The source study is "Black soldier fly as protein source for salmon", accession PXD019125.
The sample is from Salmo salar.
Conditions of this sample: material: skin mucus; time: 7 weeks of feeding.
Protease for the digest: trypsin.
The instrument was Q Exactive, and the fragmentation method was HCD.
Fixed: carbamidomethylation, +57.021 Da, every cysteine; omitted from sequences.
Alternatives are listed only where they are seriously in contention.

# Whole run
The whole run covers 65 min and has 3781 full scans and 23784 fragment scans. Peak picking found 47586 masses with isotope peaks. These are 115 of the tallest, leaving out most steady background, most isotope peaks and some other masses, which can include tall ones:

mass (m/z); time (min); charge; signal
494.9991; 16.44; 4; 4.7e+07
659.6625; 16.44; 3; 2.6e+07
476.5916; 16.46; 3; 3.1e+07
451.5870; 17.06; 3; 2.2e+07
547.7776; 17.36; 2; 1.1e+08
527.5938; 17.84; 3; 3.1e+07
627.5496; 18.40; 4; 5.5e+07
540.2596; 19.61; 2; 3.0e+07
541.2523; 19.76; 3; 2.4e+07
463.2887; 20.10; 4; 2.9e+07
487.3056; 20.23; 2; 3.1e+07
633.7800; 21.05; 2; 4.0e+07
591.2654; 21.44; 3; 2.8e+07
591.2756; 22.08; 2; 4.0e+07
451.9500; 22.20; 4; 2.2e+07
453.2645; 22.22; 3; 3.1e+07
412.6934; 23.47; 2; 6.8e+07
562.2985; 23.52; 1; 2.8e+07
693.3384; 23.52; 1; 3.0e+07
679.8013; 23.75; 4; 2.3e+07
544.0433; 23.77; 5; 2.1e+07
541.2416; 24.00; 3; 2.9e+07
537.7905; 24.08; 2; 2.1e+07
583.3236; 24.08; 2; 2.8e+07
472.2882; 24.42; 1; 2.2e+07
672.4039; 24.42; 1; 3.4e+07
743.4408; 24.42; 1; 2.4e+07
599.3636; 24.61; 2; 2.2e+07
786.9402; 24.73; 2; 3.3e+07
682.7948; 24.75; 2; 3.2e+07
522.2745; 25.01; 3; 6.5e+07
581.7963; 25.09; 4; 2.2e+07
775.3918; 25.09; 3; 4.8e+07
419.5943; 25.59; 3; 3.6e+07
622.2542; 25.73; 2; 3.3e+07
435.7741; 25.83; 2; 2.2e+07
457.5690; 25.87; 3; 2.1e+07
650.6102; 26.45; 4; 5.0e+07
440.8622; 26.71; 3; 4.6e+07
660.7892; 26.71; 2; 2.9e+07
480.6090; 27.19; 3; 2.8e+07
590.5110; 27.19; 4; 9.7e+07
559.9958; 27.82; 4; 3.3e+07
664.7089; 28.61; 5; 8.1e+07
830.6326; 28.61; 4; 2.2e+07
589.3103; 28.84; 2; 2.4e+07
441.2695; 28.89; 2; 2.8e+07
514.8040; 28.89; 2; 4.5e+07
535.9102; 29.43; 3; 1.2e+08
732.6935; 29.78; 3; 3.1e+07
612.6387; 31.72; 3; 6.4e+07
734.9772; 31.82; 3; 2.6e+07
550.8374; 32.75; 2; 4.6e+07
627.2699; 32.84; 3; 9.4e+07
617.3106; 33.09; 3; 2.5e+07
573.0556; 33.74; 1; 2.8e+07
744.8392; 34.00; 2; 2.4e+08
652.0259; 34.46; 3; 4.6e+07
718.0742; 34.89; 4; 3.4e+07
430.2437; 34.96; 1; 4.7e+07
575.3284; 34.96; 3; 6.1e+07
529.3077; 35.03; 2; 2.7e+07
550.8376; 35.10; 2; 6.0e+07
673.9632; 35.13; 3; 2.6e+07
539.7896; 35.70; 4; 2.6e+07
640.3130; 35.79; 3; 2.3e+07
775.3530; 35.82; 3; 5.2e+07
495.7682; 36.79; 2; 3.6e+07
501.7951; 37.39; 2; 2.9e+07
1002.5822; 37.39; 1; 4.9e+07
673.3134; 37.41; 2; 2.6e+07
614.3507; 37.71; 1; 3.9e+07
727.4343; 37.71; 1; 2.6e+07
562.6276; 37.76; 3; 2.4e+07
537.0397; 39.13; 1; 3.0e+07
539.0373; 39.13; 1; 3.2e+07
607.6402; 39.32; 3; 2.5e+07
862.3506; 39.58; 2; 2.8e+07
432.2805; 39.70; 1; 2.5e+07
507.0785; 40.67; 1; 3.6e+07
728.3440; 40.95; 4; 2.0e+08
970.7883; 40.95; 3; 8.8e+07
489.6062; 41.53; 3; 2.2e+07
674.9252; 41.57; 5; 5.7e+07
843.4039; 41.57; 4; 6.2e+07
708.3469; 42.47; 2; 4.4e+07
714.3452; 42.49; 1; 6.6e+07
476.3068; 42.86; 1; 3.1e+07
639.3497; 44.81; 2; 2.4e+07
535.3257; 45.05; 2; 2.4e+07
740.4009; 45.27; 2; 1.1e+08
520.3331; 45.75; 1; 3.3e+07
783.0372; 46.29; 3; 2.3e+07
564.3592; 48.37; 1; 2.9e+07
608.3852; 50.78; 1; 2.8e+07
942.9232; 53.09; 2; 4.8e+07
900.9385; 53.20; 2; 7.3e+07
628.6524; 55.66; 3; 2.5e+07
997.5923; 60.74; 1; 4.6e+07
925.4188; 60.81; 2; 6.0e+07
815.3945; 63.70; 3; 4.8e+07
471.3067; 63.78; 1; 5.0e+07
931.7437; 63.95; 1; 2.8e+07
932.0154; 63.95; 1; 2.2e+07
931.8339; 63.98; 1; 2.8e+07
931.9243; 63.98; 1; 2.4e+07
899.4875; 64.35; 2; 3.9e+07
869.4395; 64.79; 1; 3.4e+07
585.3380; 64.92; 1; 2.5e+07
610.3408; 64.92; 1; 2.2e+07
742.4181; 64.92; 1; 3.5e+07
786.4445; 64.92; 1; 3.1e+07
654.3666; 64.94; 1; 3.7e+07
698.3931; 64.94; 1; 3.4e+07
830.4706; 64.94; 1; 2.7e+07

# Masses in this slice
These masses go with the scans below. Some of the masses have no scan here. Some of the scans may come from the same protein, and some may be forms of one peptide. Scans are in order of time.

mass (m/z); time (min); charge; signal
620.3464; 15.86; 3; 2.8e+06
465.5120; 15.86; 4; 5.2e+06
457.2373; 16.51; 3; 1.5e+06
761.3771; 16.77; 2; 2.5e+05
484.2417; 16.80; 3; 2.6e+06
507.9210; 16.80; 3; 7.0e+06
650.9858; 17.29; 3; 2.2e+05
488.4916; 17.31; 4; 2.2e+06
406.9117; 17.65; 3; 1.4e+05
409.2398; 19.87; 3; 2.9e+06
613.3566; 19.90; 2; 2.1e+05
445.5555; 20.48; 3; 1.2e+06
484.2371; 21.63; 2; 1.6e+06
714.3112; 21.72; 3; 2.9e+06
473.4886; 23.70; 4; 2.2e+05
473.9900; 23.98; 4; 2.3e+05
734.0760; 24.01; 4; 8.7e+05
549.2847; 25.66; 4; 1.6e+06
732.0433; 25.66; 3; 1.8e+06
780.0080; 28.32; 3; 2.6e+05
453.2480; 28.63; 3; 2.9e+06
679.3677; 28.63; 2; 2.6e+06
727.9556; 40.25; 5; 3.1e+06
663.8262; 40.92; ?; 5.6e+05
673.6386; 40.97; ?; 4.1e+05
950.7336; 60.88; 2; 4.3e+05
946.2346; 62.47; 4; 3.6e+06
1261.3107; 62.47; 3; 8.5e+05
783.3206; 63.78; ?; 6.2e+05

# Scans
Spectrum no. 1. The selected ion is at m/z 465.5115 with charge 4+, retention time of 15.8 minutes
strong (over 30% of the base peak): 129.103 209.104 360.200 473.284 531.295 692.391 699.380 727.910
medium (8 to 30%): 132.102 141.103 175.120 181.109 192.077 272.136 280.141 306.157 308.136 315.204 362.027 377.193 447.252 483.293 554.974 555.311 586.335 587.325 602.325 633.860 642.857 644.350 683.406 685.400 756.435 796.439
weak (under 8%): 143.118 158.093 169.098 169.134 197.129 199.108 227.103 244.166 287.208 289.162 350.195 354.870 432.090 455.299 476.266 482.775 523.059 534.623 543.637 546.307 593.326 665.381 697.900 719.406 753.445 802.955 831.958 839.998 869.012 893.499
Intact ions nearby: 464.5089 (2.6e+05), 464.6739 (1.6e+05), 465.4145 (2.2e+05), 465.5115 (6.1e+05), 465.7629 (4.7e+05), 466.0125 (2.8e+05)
Peak annotations: y_1 175.120 | y_2 289.162 | y_3 360.200 | y_4 473.284 | y_5 602.325 | y_6 699.380 | y_6^2 350.195 | y_10^2 593.326 | y_11^2 642.857 | y_12^2 692.391 | y_13^2 727.910 | y_14^2 796.439 | y_14^3 531.295 | y_15^2 831.958 | y_15^3 554.974 | y_16^3 587.325 | b_2 197.129 | b_5 476.266 | y_1-NH3 158.093 | y_2-NH3 272.136 | a_2 169.134 | internal PA-CO 141.103 | internal PA 169.098 | internal AH-CO 181.109 | internal PE-CO 199.108 | internal AH 209.104 | internal PE 227.103 | internal AHA 280.141 | internal PAH 306.157 | internal PAHA 377.193 | y_15^3 isotope 555.311
Assignment: VPAHAVVSRKDPELANR
Match probability: 0.99

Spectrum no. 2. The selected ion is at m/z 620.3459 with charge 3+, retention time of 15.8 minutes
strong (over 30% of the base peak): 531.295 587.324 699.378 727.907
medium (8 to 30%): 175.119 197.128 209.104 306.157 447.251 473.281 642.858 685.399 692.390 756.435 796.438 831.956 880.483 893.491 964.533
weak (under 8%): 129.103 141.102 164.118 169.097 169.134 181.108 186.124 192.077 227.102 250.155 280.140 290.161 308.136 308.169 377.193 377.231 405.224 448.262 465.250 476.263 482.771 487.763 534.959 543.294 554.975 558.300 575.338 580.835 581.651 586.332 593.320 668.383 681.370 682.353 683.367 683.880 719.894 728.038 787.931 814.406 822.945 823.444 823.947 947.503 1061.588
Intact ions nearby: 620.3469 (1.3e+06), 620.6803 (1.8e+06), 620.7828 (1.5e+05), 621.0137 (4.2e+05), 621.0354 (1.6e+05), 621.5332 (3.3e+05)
Same neutral mass as scan 1, at another charge and at about the same time. Recurring here: that scan's y_11^2, y_12^2, y_13^2, y_14^2, y_14^3, y_15^2, y_15^3 and y_16^3.
Peak annotations: y_1 175.119 | y_4 473.281 | y_6 699.378 | y_7 814.406 | y_10^2 593.320 | y_11^2 642.858 | y_12^2 692.390 | y_13^2 727.907 | y_14^2 796.438 | y_14^3 531.295 | y_15^2 831.956 | y_15^3 554.975 | y_16^2 880.483 | y_16^3 587.324 | b_2 197.128 | b_4 405.224 | b_5 476.263 | b_11^2 580.835 | y_6-H2O 681.370 | y_6-NH3 682.353 | y_12-NH3^2 683.880 | y_14-NH3^2 787.931 | y_15-H2O^2 822.945 | y_15-NH3^2 823.444 | b_3-H2O 250.155 | a_2 169.134 | a_4 377.231 | internal PA-CO 141.102 | internal PA 169.097 | internal AH-CO 181.108 | internal AH 209.104 | internal PE 227.102 | internal AHA 280.140 | internal PAH 306.157 | internal HAV 308.169 | internal PAHA 377.193 | y_15-NH3^2 isotope 823.947
Assignment: VPAHAVVSRKDPELANR
Match probability: 0.99

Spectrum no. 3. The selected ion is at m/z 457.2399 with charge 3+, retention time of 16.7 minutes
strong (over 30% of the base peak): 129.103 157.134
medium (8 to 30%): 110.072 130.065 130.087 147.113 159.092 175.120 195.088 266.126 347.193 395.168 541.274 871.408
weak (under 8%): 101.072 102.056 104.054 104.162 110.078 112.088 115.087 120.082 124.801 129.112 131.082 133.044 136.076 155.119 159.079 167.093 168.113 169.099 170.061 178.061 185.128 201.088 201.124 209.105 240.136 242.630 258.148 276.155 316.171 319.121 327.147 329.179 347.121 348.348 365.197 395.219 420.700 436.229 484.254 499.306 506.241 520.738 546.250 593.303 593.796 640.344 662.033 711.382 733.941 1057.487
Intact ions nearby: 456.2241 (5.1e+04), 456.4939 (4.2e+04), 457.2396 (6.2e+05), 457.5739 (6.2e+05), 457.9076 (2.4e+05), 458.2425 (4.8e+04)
Peak annotations: y_1 147.113 | y_2 276.155 | y_3 347.193 | y_4 484.254 | y_4^2 242.630 | y_5 541.274 | y_6 640.344 | y_7 711.382 | y_8 871.408 | y_9 1057.487 | y_10^2 593.303 | b_2 185.128 | b_4 499.306 | y_1-H2O 129.103 | y_1-NH3 130.087 | y_2-H2O 258.148 | y_3-H2O 329.179 | y_9-NH3^2 520.738 | a_2 157.134 | internal GH-CO 167.093 | internal GH 195.088 | internal AE 201.088 | internal HA 209.105 | internal GHA 266.126 | internal WC-CO 319.121 | internal WC 347.121 | internal AVGH 365.197 | internal GHAE 395.168 | internal KWCA 546.250 | imm(E) 102.056 | imm(H) 110.072 | imm(C(cam)) 133.044 | imm(W) 159.092
Assignment: AIKWCAVGHAEK
Match probability: 0.99

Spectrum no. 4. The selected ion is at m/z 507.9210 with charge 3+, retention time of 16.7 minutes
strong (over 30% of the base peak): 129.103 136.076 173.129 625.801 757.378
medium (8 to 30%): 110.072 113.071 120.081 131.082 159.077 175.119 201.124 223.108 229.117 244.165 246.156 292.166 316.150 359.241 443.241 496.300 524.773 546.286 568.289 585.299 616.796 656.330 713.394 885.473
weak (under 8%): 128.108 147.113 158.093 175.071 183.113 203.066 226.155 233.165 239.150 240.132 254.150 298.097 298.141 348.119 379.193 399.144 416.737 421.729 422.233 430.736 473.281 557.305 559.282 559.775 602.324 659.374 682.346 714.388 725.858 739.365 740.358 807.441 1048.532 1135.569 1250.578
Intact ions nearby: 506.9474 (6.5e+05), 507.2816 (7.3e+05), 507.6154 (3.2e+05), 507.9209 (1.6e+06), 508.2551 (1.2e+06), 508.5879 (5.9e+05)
Peak annotations: y_1 175.119 | y_2 246.156 | y_3 359.241 | y_4 496.300 | y_5 656.330 | y_6 757.378 | y_6^2 379.193 | y_7 885.473 | y_7^2 443.241 | y_8 1048.532 | y_8^2 524.773 | y_9 1135.569 | y_9^2 568.289 | y_10^2 625.801 | y_11^2 682.346 | y_12^2 725.858 | b_2 159.077 | y_1-NH3 158.093 | y_6-H2O 739.365 | y_6-NH3 740.358 | y_9-H2O^2 559.282 | y_9-NH3^2 559.775 | y_10-H2O^2 616.796 | b_3-H2O 254.150 | a_2 131.082 | a_3 244.165 | internal SI-CO 173.129 | internal DS-CO 175.071 | internal SI-H2O 183.113 | internal SI 201.124 | internal DS 203.066 | internal ID 229.117 | internal YK 292.166 | internal CH 298.097 | internal SID-H2O 298.141 | internal SID 316.150 | internal TCH 399.144 | imm(H) 110.072 | imm(Y) 136.076
Assignment: ASIDSYKTCHLAR
Match probability: 0.99
Probable second peptide in the scan: VREAEKFLTSNPK (3+, m/z 506.95): y_1 147.113 | y_5 546.286 | b_5 585.299 | y_6 659.374 | b_6 713.394

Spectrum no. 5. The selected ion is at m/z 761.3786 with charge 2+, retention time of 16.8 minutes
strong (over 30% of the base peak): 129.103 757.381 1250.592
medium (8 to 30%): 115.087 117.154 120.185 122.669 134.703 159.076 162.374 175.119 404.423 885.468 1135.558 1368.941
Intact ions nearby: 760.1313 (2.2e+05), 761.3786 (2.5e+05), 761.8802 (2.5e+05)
The same neutral mass as scan 4, in a different charge state and at about the same time. The peaks in common include that scan's b_2, y_1, y_6, y_7 and y_9.
Peak annotations: y_1 175.119 | y_6 757.381 | y_7 885.468 | y_9 1135.558 | y_10 1250.592 | b_2 159.076
Assignment: ASIDSYKTCHLAR
Match probability: 0.99

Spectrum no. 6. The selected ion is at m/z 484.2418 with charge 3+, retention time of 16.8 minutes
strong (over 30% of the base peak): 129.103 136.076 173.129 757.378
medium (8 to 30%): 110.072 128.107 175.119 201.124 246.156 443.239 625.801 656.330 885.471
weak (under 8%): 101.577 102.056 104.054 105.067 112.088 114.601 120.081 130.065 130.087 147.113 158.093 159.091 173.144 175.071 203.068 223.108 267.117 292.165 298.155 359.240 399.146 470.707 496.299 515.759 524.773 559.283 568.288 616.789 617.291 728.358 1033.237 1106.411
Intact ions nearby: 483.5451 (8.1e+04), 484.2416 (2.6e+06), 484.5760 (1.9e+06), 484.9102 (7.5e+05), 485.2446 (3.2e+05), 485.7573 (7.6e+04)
Compared with scan 4, the neutral mass is about 71.04 Da lighter. The two peak together, so the shorter may have broken off the longer in the ion source. The peaks in common include that scan's y_4, y_5, y_6, y_7, y_7^2, y_8^2, y_9^2 and y_10^2.
Peak annotations: y_1 175.119 | y_2 246.156 | y_3 359.240 | y_4 496.299 | y_5 656.330 | y_6 757.378 | y_7 885.471 | y_7^2 443.239 | y_8^2 524.773 | y_9^2 568.288 | y_10^2 625.801 | b_2 201.124 | y_1-NH3 158.093 | y_9-H2O^2 559.283 | y_10-NH3^2 617.291 | a_2 173.129 | internal DS-CO 175.071 | internal DS 203.068 | internal YK 292.165 | internal TCH 399.146 | imm(H) 110.072 | imm(R-NH3) 112.088 | imm(Y) 136.076
Assignment: SIDSYKTCHLAR
Match probability: 0.99

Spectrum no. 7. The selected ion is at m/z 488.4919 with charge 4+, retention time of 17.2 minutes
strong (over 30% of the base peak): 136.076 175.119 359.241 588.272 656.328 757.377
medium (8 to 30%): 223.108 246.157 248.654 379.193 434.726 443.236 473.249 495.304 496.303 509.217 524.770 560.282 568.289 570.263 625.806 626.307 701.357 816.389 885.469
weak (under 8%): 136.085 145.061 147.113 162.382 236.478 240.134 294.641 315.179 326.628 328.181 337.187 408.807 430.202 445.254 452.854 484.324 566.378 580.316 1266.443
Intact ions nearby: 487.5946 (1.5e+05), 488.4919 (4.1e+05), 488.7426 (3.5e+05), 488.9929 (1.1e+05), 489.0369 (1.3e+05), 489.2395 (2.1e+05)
Compared with scan 5, this peptide measures about 429.20 Da heavier. The peaks in common include that scan's y_1, y_6 and y_7. Shifted by that mass: that scan's b_2 to 588.272 (b_6 here).
Peak annotations: y_1 175.119 | y_2 246.157 | y_3 359.241 | y_4 496.303 | y_4^2 248.654 | y_5 656.328 | y_6 757.377 | y_6^2 379.193 | y_7 885.469 | y_7^2 443.236 | y_8^2 524.770 | y_9^2 568.289 | y_10^2 625.806 | b_4 430.202 | b_6 588.272 | b_6^2 294.641 | b_7 701.357 | b_8 816.389 | y_7-NH3^2 434.726 | b_6-H2O 570.263 | a_2 145.061 | a_6 560.282 | internal GTR 315.179 | imm(Y) 136.076
Assignment: DGTRASIDSYKTCHLAR
Match probability: 0.99

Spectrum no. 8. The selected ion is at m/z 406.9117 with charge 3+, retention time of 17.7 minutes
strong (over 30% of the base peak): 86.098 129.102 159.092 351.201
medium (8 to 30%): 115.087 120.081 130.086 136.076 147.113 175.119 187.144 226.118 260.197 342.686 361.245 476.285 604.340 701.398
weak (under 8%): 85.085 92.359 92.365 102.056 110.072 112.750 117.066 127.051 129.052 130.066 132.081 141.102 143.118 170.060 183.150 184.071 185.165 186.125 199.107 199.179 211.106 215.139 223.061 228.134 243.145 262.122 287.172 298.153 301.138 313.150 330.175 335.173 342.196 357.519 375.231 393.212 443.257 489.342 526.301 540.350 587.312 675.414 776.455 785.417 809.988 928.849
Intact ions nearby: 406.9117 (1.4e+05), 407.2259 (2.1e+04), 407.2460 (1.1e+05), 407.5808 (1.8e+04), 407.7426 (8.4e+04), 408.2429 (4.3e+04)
Peak annotations: y_1 147.113 | y_2 260.197 | y_3 361.245 | y_4 489.342 | y_5 675.414 | y_6 776.455 | b_2 186.125 | b_4 330.175 | b_5 443.257 | y_1-H2O 129.102 | y_1-NH3 130.086 | b_4-NH3 313.150 | b_6-H2O 526.301 | imm(L/I) 86.098 | imm(W) 159.092
Assignment: KGSGLTWKTLK
Match probability: 0.98

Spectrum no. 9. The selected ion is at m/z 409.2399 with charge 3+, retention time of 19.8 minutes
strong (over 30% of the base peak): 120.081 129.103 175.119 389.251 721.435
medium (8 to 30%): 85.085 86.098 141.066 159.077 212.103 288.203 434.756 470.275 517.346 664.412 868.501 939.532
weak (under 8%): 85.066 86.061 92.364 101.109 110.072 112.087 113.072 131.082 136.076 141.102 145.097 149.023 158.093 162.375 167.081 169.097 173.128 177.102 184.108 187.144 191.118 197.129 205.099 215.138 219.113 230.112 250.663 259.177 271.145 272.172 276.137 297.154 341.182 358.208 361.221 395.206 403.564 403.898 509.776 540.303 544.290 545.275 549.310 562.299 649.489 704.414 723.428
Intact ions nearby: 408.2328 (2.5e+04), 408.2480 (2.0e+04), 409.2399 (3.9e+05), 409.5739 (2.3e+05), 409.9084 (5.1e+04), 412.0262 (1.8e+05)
Peak annotations: y_1 175.119 | y_2 288.203 | y_3 389.251 | y_4 517.346 | y_4^2 259.177 | y_5 664.412 | y_6 721.435 | y_6^2 361.221 | y_7 868.501 | y_7^2 434.756 | y_8^2 470.275 | y_10^2 549.310 | b_4 358.208 | b_6 562.299 | y_1-NH3 158.093 | y_4-NH3^2 250.663 | y_6-NH3 704.414 | y_10-H2O^2 540.303 | b_2-NH3 169.097 | b_4-NH3 341.182 | b_6-H2O 544.290 | b_6-NH3 545.275 | a_1 101.109 | p-NH3^3 403.564 | internal GT-CO 131.082 | internal GT-H2O 141.066 | internal GT 159.077 | internal FG-CO 177.102 | internal TL-CO 187.144 | internal AF-CO 191.118 | internal TL-H2O 197.129 | internal FG 205.099 | internal GTA-H2O 212.103 | internal TL 215.138 | internal AF 219.113 | internal GTA 230.112 | internal AFG 276.137 | imm(L/I) 86.098 | imm(R-NH3) 112.087 | imm(F) 120.081 | p-NH3^3 isotope 403.898
Assignment: KGTAFGFKTLR
Match probability: 0.99

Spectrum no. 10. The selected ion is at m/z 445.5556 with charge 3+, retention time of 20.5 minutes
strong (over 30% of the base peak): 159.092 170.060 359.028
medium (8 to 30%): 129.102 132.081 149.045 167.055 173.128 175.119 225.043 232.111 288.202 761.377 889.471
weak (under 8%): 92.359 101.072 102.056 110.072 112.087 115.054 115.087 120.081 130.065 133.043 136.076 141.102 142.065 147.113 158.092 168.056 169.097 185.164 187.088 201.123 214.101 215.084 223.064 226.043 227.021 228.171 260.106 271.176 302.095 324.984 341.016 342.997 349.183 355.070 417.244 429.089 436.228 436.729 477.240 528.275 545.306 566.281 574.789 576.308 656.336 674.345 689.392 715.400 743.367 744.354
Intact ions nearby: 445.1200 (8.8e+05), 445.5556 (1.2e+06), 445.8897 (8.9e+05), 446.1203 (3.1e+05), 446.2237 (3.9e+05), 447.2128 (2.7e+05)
Peak annotations: y_1 175.119 | y_2 288.202 | y_3 417.244 | y_4 545.306 | y_5 674.345 | y_6 761.377 | y_7 889.471 | y_9^2 574.789 | y_1-NH3 158.092 | y_2-NH3 271.176 | y_4-NH3 528.275 | y_5-H2O 656.336 | y_6-H2O 743.367 | y_6-NH3 744.354 | y_7-NH3^2 436.729 | y_9-NH3^2 566.281 | imm(Q) 101.072 | imm(E) 102.056 | imm(R-NH3) 112.087 | imm(C(cam)) 133.043 | imm(W) 159.092
Assignment: WCVKSEQELR
Match probability: 0.99

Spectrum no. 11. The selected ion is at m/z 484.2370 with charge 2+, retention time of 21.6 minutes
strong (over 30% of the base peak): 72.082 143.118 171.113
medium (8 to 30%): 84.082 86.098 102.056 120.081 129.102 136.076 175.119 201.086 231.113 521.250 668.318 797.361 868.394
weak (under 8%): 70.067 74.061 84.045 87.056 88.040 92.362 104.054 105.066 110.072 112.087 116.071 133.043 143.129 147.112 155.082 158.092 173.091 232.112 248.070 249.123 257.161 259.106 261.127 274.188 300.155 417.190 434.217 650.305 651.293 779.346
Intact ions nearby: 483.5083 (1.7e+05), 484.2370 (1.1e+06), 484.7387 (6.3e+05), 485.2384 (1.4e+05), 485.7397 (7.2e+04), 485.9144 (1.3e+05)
Peak annotations: y_1 175.119 | y_2 274.188 | y_3 434.217 | y_4 521.250 | y_4^2 261.127 | y_5 668.318 | y_6 797.361 | y_7 868.394 | b_2 171.113 | b_3 300.155 | y_1-NH3 158.092 | y_2-NH3 257.161 | y_3-NH3 417.190 | y_5-H2O 650.305 | y_5-NH3 651.293 | y_6-H2O 779.346 | a_2 143.118 | internal AE-CO 173.091 | internal AE 201.086 | internal SC 248.070 | imm(V) 72.082 | imm(E-H2O) 84.045 | imm(E) 102.056 | imm(R-NH3) 112.087 | imm(F) 120.081 | imm(C(cam)) 133.043
Assignment: VAEFSCVR
Match probability: 0.99

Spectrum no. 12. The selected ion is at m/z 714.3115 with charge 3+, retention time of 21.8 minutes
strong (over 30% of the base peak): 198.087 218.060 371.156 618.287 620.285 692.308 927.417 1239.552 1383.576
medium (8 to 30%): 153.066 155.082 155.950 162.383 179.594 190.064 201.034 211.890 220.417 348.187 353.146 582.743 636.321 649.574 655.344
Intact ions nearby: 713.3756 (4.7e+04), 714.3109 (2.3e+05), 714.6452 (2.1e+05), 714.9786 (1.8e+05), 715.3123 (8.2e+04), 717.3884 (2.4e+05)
Peak annotations: y_4 348.187 | y_6 636.321 | y_11 1239.552 | y_11^2 620.285 | y_13^2 692.308 | b_2 218.060 | a_2 190.064 | internal PGSE 371.156
Assignment: GCAPGSEVGSPFCAQCKGSGK
Match probability: 0.90

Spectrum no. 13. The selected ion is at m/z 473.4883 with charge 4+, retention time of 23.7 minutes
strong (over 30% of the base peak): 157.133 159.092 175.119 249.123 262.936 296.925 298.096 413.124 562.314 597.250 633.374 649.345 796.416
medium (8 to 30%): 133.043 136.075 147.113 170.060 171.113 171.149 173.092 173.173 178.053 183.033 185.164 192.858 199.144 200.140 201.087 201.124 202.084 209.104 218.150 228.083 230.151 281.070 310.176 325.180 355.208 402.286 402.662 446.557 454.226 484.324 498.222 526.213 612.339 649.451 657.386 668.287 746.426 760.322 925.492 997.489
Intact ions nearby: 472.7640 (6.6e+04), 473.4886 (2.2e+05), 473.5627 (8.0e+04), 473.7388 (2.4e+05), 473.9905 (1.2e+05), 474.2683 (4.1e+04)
Peak annotations: y_1 147.113 | y_3 402.286 | y_4 562.314 | y_5 649.345 | y_5^2 325.180 | y_6 796.416 | y_10^2 612.339 | b_2 298.096 | b_3 413.124 | b_4 526.213 | b_5 597.250 | b_6 668.287 | y_7-H2O^2 454.226 | a_1 133.043 | internal VA 171.113 | internal AE-CO 173.092 | internal AK 200.140 | internal AE 201.087
Assignment: CHDLAAKVAEFSCVRK
Match probability: 0.99

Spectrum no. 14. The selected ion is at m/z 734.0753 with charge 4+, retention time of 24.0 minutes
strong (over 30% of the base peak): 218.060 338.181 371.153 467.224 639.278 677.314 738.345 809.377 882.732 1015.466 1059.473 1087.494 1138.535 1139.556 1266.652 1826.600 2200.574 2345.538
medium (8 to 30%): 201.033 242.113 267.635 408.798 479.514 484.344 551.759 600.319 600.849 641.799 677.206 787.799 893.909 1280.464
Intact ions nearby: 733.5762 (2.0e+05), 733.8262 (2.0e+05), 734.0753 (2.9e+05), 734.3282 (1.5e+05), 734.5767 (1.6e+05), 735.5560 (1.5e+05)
Peak annotations: y_2 338.181 | y_3 467.224 | y_5 639.278 | y_6 738.345 | y_7 809.377 | y_11 1138.535 | y_12 1266.652 | y_18^2 1015.466 | y_18^3 677.314 | y_20^2 1087.494 | b_2 218.060 | internal PGS 242.113
Assignment: GCAPGSEVGSPFCAQCKGSGKAVGDEYR isolated at M+2
Match probability: 0.90

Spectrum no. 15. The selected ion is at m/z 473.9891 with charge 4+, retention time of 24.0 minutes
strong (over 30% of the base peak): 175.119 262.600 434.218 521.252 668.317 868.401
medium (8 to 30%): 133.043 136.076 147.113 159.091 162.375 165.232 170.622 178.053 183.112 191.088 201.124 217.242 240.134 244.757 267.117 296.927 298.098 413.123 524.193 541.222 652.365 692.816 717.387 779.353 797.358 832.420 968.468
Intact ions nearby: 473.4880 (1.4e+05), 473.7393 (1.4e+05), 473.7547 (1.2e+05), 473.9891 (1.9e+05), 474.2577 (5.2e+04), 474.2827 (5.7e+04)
Peak annotations: y_1 175.119 | y_3 434.218 | y_4 521.252 | y_5 668.317 | y_6 797.358 | y_7 868.401 | b_4 541.222 | b_4-NH3 524.193 | b_4-NH3^2 262.600 | b_7-NH3 779.353 | internal CH 298.098 | internal CHD 413.123 | imm(C(cam)) 133.043
Assignment: KCHDLAAKVAEFSCVR isolated at M+2
Match probability: 0.90

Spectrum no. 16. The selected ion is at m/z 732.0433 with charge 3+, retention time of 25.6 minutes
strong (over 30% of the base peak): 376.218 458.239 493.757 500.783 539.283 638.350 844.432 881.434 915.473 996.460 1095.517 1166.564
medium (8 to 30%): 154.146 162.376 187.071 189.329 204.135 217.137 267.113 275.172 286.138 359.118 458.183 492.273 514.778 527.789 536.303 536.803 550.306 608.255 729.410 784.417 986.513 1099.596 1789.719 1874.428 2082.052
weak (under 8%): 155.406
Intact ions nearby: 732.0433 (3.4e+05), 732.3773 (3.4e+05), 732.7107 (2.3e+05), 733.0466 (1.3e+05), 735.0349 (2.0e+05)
Peak annotations: y_2 204.135 | y_3 275.172 | y_4 376.218 | y_5 539.283 | y_6 638.350 | y_9 881.434 | y_10 996.460 | y_11 1095.517 | y_12 1166.564 | b_6 729.410 | b_7 844.432 | b_8 915.473 | b_8^2 458.239 | b_9^2 514.778 | b_10 1099.596 | b_10^2 550.306 | a_2 217.137 | internal AD 187.071 | internal AVD 286.138 | internal DGGE 359.118
Assignment: IMRKEADAIAVDGGEVYTAGK
Match probability: 0.99

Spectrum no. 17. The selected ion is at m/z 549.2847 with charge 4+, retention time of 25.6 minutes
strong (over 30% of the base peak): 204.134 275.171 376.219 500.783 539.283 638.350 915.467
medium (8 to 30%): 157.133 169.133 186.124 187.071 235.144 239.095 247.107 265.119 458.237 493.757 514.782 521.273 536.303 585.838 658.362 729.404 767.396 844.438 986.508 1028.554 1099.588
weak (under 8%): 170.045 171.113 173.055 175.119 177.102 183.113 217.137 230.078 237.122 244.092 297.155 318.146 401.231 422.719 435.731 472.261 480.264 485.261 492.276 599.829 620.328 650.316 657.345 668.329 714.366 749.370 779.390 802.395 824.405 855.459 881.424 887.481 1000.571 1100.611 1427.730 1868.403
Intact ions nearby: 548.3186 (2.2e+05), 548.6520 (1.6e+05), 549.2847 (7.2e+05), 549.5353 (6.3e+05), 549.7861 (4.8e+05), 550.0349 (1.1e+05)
The same neutral mass as scan 16, at another charge and at about the same time. Recurring here: scan 16's b_9^2, b_10, y_2, y_3, y_4, y_5, y_6 and y_9.
Peak annotations: y_2 204.134 | y_3 275.171 | y_4 376.219 | y_5 539.283 | y_6 638.350 | y_7 767.396 | y_8 824.405 | y_9 881.424 | b_3 401.231 | b_5 658.362 | b_6 729.404 | b_7 844.438 | b_7^2 422.719 | b_8 915.467 | b_8^2 458.237 | b_9 1028.554 | b_9^2 514.782 | b_10 1099.588 | b_11^2 599.829 | b_12^2 657.345 | b_14 1427.730 | b_14^2 714.366 | y_2-H2O 186.124 | y_5-H2O 521.273 | y_6-H2O 620.328 | y_7-H2O 749.370 | a_2 217.137 | internal AV 171.113 | internal DG 173.055 | internal AD 187.071 | internal DGG 230.078 | internal YT-CO 237.122 | internal GGE 244.092 | internal YT-H2O 247.107 | internal YT 265.119
Assignment: IMRKEADAIAVDGGEVYTAGK
Match probability: 0.99

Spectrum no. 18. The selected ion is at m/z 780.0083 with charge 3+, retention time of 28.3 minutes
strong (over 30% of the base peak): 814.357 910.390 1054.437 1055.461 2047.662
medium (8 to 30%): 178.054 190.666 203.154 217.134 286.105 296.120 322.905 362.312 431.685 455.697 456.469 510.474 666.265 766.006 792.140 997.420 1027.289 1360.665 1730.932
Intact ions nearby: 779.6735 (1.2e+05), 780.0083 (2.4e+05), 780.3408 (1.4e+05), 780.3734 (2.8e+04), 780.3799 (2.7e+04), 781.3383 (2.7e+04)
Peak annotations: y_5 666.265 | y_7 910.390 | y_7^2 455.697 | y_8 997.420 | y_9 1054.437 | b_7 814.357 | b_10 1055.461
Assignment: YFSKGCAPGSEVGSPFCAQCK isolated at M+1
Match probability: 0.90

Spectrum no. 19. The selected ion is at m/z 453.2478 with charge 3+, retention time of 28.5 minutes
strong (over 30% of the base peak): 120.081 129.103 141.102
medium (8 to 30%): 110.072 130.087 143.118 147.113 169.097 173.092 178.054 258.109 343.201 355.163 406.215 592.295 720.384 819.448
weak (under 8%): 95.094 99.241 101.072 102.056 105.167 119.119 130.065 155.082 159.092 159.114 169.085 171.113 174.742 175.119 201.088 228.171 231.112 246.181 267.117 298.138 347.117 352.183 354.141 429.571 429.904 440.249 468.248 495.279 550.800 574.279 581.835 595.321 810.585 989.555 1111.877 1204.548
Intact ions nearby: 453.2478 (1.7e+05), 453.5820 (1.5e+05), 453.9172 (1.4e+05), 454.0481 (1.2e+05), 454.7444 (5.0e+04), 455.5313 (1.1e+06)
Peak annotations: y_1 147.113 | y_2 246.181 | y_3 406.215 | y_4 592.295 | y_5 720.384 | y_6 819.448 | y_8 989.555 | y_8^2 495.279 | y_10^2 595.321 | y_11^3 429.571 | b_2 169.097 | y_1-H2O 129.103 | y_1-NH3 130.087 | y_2-H2O 228.171 | y_4-H2O 574.279 | y_5-NH3^2 352.183 | y_9-H2O^2 550.800 | b_9-NH3^2 468.248 | a_2 141.102 | internal AEG 258.109 | internal PAE 298.138 | internal PAEG 355.163 | imm(E) 102.056 | imm(W) 159.092 | y_11^3 isotope 429.904
Assignment: APAEGIVKWCVK
Match probability: 0.99

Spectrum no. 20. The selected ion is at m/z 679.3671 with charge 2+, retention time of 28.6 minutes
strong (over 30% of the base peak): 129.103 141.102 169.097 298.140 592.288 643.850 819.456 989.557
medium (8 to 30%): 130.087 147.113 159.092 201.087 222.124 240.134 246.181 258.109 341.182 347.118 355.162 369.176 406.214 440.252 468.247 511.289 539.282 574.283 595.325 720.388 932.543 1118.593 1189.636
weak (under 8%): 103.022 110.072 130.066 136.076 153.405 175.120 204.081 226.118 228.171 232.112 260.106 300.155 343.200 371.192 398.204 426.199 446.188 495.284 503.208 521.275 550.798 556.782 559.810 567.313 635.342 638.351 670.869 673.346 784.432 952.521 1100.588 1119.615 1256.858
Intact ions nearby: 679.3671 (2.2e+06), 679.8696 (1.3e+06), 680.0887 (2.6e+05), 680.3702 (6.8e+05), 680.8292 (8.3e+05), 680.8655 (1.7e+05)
Same neutral mass as scan 19, in a different charge state and at about the same time. Shared peaks include that scan's y_2, y_3, y_4, y_5, y_6, y_8, y_8^2 and y_10^2.
Peak annotations: y_1 147.113 | y_2 246.181 | y_3 406.214 | y_4 592.288 | y_5 720.388 | y_6 819.456 | y_7 932.543 | y_8 989.557 | y_8^2 495.284 | y_9^2 559.810 | y_10 1189.636 | y_10^2 595.325 | y_11^2 643.850 | b_2 169.097 | b_3 240.134 | b_4 369.176 | b_5 426.199 | b_6 539.282 | b_7 638.351 | b_9 952.521 | b_10^2 556.782 | y_1-H2O 129.103 | y_1-NH3 130.087 | y_2-H2O 228.171 | y_4-H2O 574.283 | y_9-H2O 1100.588 | y_9-H2O^2 550.798 | y_11-NH3^2 635.342 | b_3-H2O 222.124 | b_6-H2O 521.275 | a_2 141.102 | a_4 341.182 | a_5 398.204 | a_6 511.289 | internal AE 201.087 | internal CV-CO 232.112 | internal AEG 258.109 | internal CV 260.106 | internal PAE 298.140 | internal EGI 300.155 | internal WC 347.118 | internal PAEG 355.162 | internal AEGI 371.192 | internal WCV 446.188 | internal PAEGI 468.247 | internal PAEGIV 567.313 | imm(W) 159.092
Assignment: APAEGIVKWCVK
Match probability: 0.99

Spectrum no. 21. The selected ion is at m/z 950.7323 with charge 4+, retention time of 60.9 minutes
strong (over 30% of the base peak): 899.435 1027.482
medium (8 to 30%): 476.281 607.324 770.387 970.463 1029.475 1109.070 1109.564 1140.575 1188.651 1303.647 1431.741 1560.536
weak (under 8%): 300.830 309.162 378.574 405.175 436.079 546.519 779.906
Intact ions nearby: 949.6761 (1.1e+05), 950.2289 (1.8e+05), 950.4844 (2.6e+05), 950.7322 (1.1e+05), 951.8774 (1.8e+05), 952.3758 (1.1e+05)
Peak annotations: y_4 476.281 | y_5 607.324 | y_6 770.387 | y_7 899.435 | y_8 970.463 | y_9 1027.482 | y_10 1140.575 | y_11 1303.647 | b_20-H2O^2 1109.070 | b_20-NH3^2 1109.564
Assignment: NLM[Oxidation]FKDSAQKLVQLPTTTDSFLYLGAEYMSTIR isolated at M+2
Match probability: 0.45
Not ruled out: N[Deamidated]LM[Oxidation]FKDSAQKLVQLPTTTDSFLYLGAEYMSTIR isolated at M+1 (0.35)

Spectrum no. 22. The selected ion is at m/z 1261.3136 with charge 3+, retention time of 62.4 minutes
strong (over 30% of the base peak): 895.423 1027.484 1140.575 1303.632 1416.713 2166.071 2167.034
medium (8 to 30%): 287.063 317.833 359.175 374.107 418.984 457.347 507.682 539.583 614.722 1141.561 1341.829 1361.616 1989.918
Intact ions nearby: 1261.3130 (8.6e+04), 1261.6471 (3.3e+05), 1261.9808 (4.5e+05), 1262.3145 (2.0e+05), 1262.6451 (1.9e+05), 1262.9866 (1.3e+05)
Peak annotations: y_9 1027.484 | y_10 1140.575 | y_11 1303.632 | y_12 1416.713 | y_19 2166.071 | b_3 359.175
Assignment: NLMFKDSAQKLVQLPTTTDSFLYLGAEYMSTIR
Match probability: 0.60

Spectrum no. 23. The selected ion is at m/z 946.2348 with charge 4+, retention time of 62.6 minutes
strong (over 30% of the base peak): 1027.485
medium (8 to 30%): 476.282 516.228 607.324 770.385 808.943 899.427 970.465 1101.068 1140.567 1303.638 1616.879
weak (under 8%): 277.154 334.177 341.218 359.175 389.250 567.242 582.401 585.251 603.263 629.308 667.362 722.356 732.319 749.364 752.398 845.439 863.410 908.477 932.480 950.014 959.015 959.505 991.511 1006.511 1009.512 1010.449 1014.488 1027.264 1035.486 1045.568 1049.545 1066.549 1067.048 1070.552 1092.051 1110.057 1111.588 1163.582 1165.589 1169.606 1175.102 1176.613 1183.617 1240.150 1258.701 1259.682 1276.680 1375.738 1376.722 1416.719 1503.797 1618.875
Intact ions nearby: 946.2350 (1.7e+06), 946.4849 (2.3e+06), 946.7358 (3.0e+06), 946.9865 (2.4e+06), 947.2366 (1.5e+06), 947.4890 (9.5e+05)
Peak annotations: y_3 389.250 | y_4 476.282 | y_5 607.324 | y_6 770.385 | y_7 899.427 | y_8 970.465 | y_9 1027.485 | y_10 1140.567 | y_11 1303.638 | y_12 1416.719 | b_3 359.175 | b_6 749.364 | b_9 1035.486 | b_10 1163.582 | b_11 1276.680 | b_12 1375.738 | b_13 1503.797 | b_13^2 752.398 | b_14 1616.879 | b_14^2 808.943 | b_19^2 1066.549 | b_20^2 1110.057 | b_21^2 1183.617 | b_22^2 1240.150 | b_31^3 1165.589 | y_9-NH3 1010.449 | b_17-NH3^2 950.014 | b_20-H2O^2 1101.068 | b_21-NH3^2 1175.102 | internal LY 277.154 | internal YLG 334.177 | internal LVQ 341.218 | internal PTTTD 516.228 | internal PTTTDS 603.263 | b_19^2 isotope 1067.048
Assignment: NLMFKDSAQKLVQLPTTTDSFLYLGAEYMSTIR
Match probability: 0.99

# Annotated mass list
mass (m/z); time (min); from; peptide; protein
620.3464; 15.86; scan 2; VPAHAVVSRKDPELANR; tf1 (or a close relative)
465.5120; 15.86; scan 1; VPAHAVVSRKDPELANR; tf1 (or a close relative)
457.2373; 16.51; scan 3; AIKWCAVGHAEK; tf1 (or a close relative)
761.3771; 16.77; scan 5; ASIDSYKTCHLAR; tf1 (or a close relative)
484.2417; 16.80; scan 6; SIDSYKTCHLAR; tf1 (or a close relative)
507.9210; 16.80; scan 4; ASIDSYKTCHLAR; tf1 (or a close relative)
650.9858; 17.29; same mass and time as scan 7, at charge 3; DGTRASIDSYKTCHLAR; tf1 (or a close relative)
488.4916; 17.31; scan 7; DGTRASIDSYKTCHLAR; tf1 (or a close relative)
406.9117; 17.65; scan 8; KGSGLTWKTLK; tf1 (or a close relative)
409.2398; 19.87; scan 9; KGTAFGFKTLR; tf1 (or a close relative)
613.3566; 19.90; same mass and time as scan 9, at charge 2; KGTAFGFKTLR; tf1 (or a close relative)
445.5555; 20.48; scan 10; WCVKSEQELR; tf1 (or a close relative)
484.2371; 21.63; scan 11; VAEFSCVR; tf1 (or a close relative)
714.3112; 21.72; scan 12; GCAPGSEVGSPFCAQCKGSGK; tf1 (or a close relative)
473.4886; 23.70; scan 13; CHDLAAKVAEFSCVRK; tf1 (or a close relative)
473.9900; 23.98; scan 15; KCHDLAAKVAEFSCVR isolated at M+2; tf1 (or a close relative)
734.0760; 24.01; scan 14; GCAPGSEVGSPFCAQCKGSGKAVGDEYR isolated at M+2; tf1
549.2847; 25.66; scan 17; IMRKEADAIAVDGGEVYTAGK; tf1 (or a close relative)
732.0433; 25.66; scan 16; IMRKEADAIAVDGGEVYTAGK; tf1 (or a close relative)
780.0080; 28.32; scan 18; YFSKGCAPGSEVGSPFCAQCK isolated at M+1; tf1 (or a close relative)
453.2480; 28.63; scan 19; APAEGIVKWCVK; tf1 (or a close relative)
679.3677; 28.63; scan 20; APAEGIVKWCVK; tf1 (or a close relative)
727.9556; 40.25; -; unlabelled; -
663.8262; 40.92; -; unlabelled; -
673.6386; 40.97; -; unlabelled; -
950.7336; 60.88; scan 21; NLM[Oxidation]FKDSAQKLVQLPTTTDSFLYLGAEYMSTIR isolated at M+2 (only a guess); tf1 (or a close relative), if the peptide is right
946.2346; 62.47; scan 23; NLMFKDSAQKLVQLPTTTDSFLYLGAEYMSTIR; tf1 (or a close relative)
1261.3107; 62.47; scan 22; NLMFKDSAQKLVQLPTTTDSFLYLGAEYMSTIR (uncertain); tf1 (or a close relative), if the peptide is right
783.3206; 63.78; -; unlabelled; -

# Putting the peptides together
- Scans 1, 2, 3, 4, 5, 6, 7, 8, 9, 10, 11, 12, 13, 14, 15, 16, 17, 18, 19, 20 and 23: 17 peptides of Serotransferrin-1 (tf1, P80426). These scans cover residues 19-53, 112-122, 237-270, 293-325, 339-350, 383-403, 436-446 and 480-511 of its 690 residues. 16 of the peptides could also come from a close relative. Scans 21 and 22 may belong here too.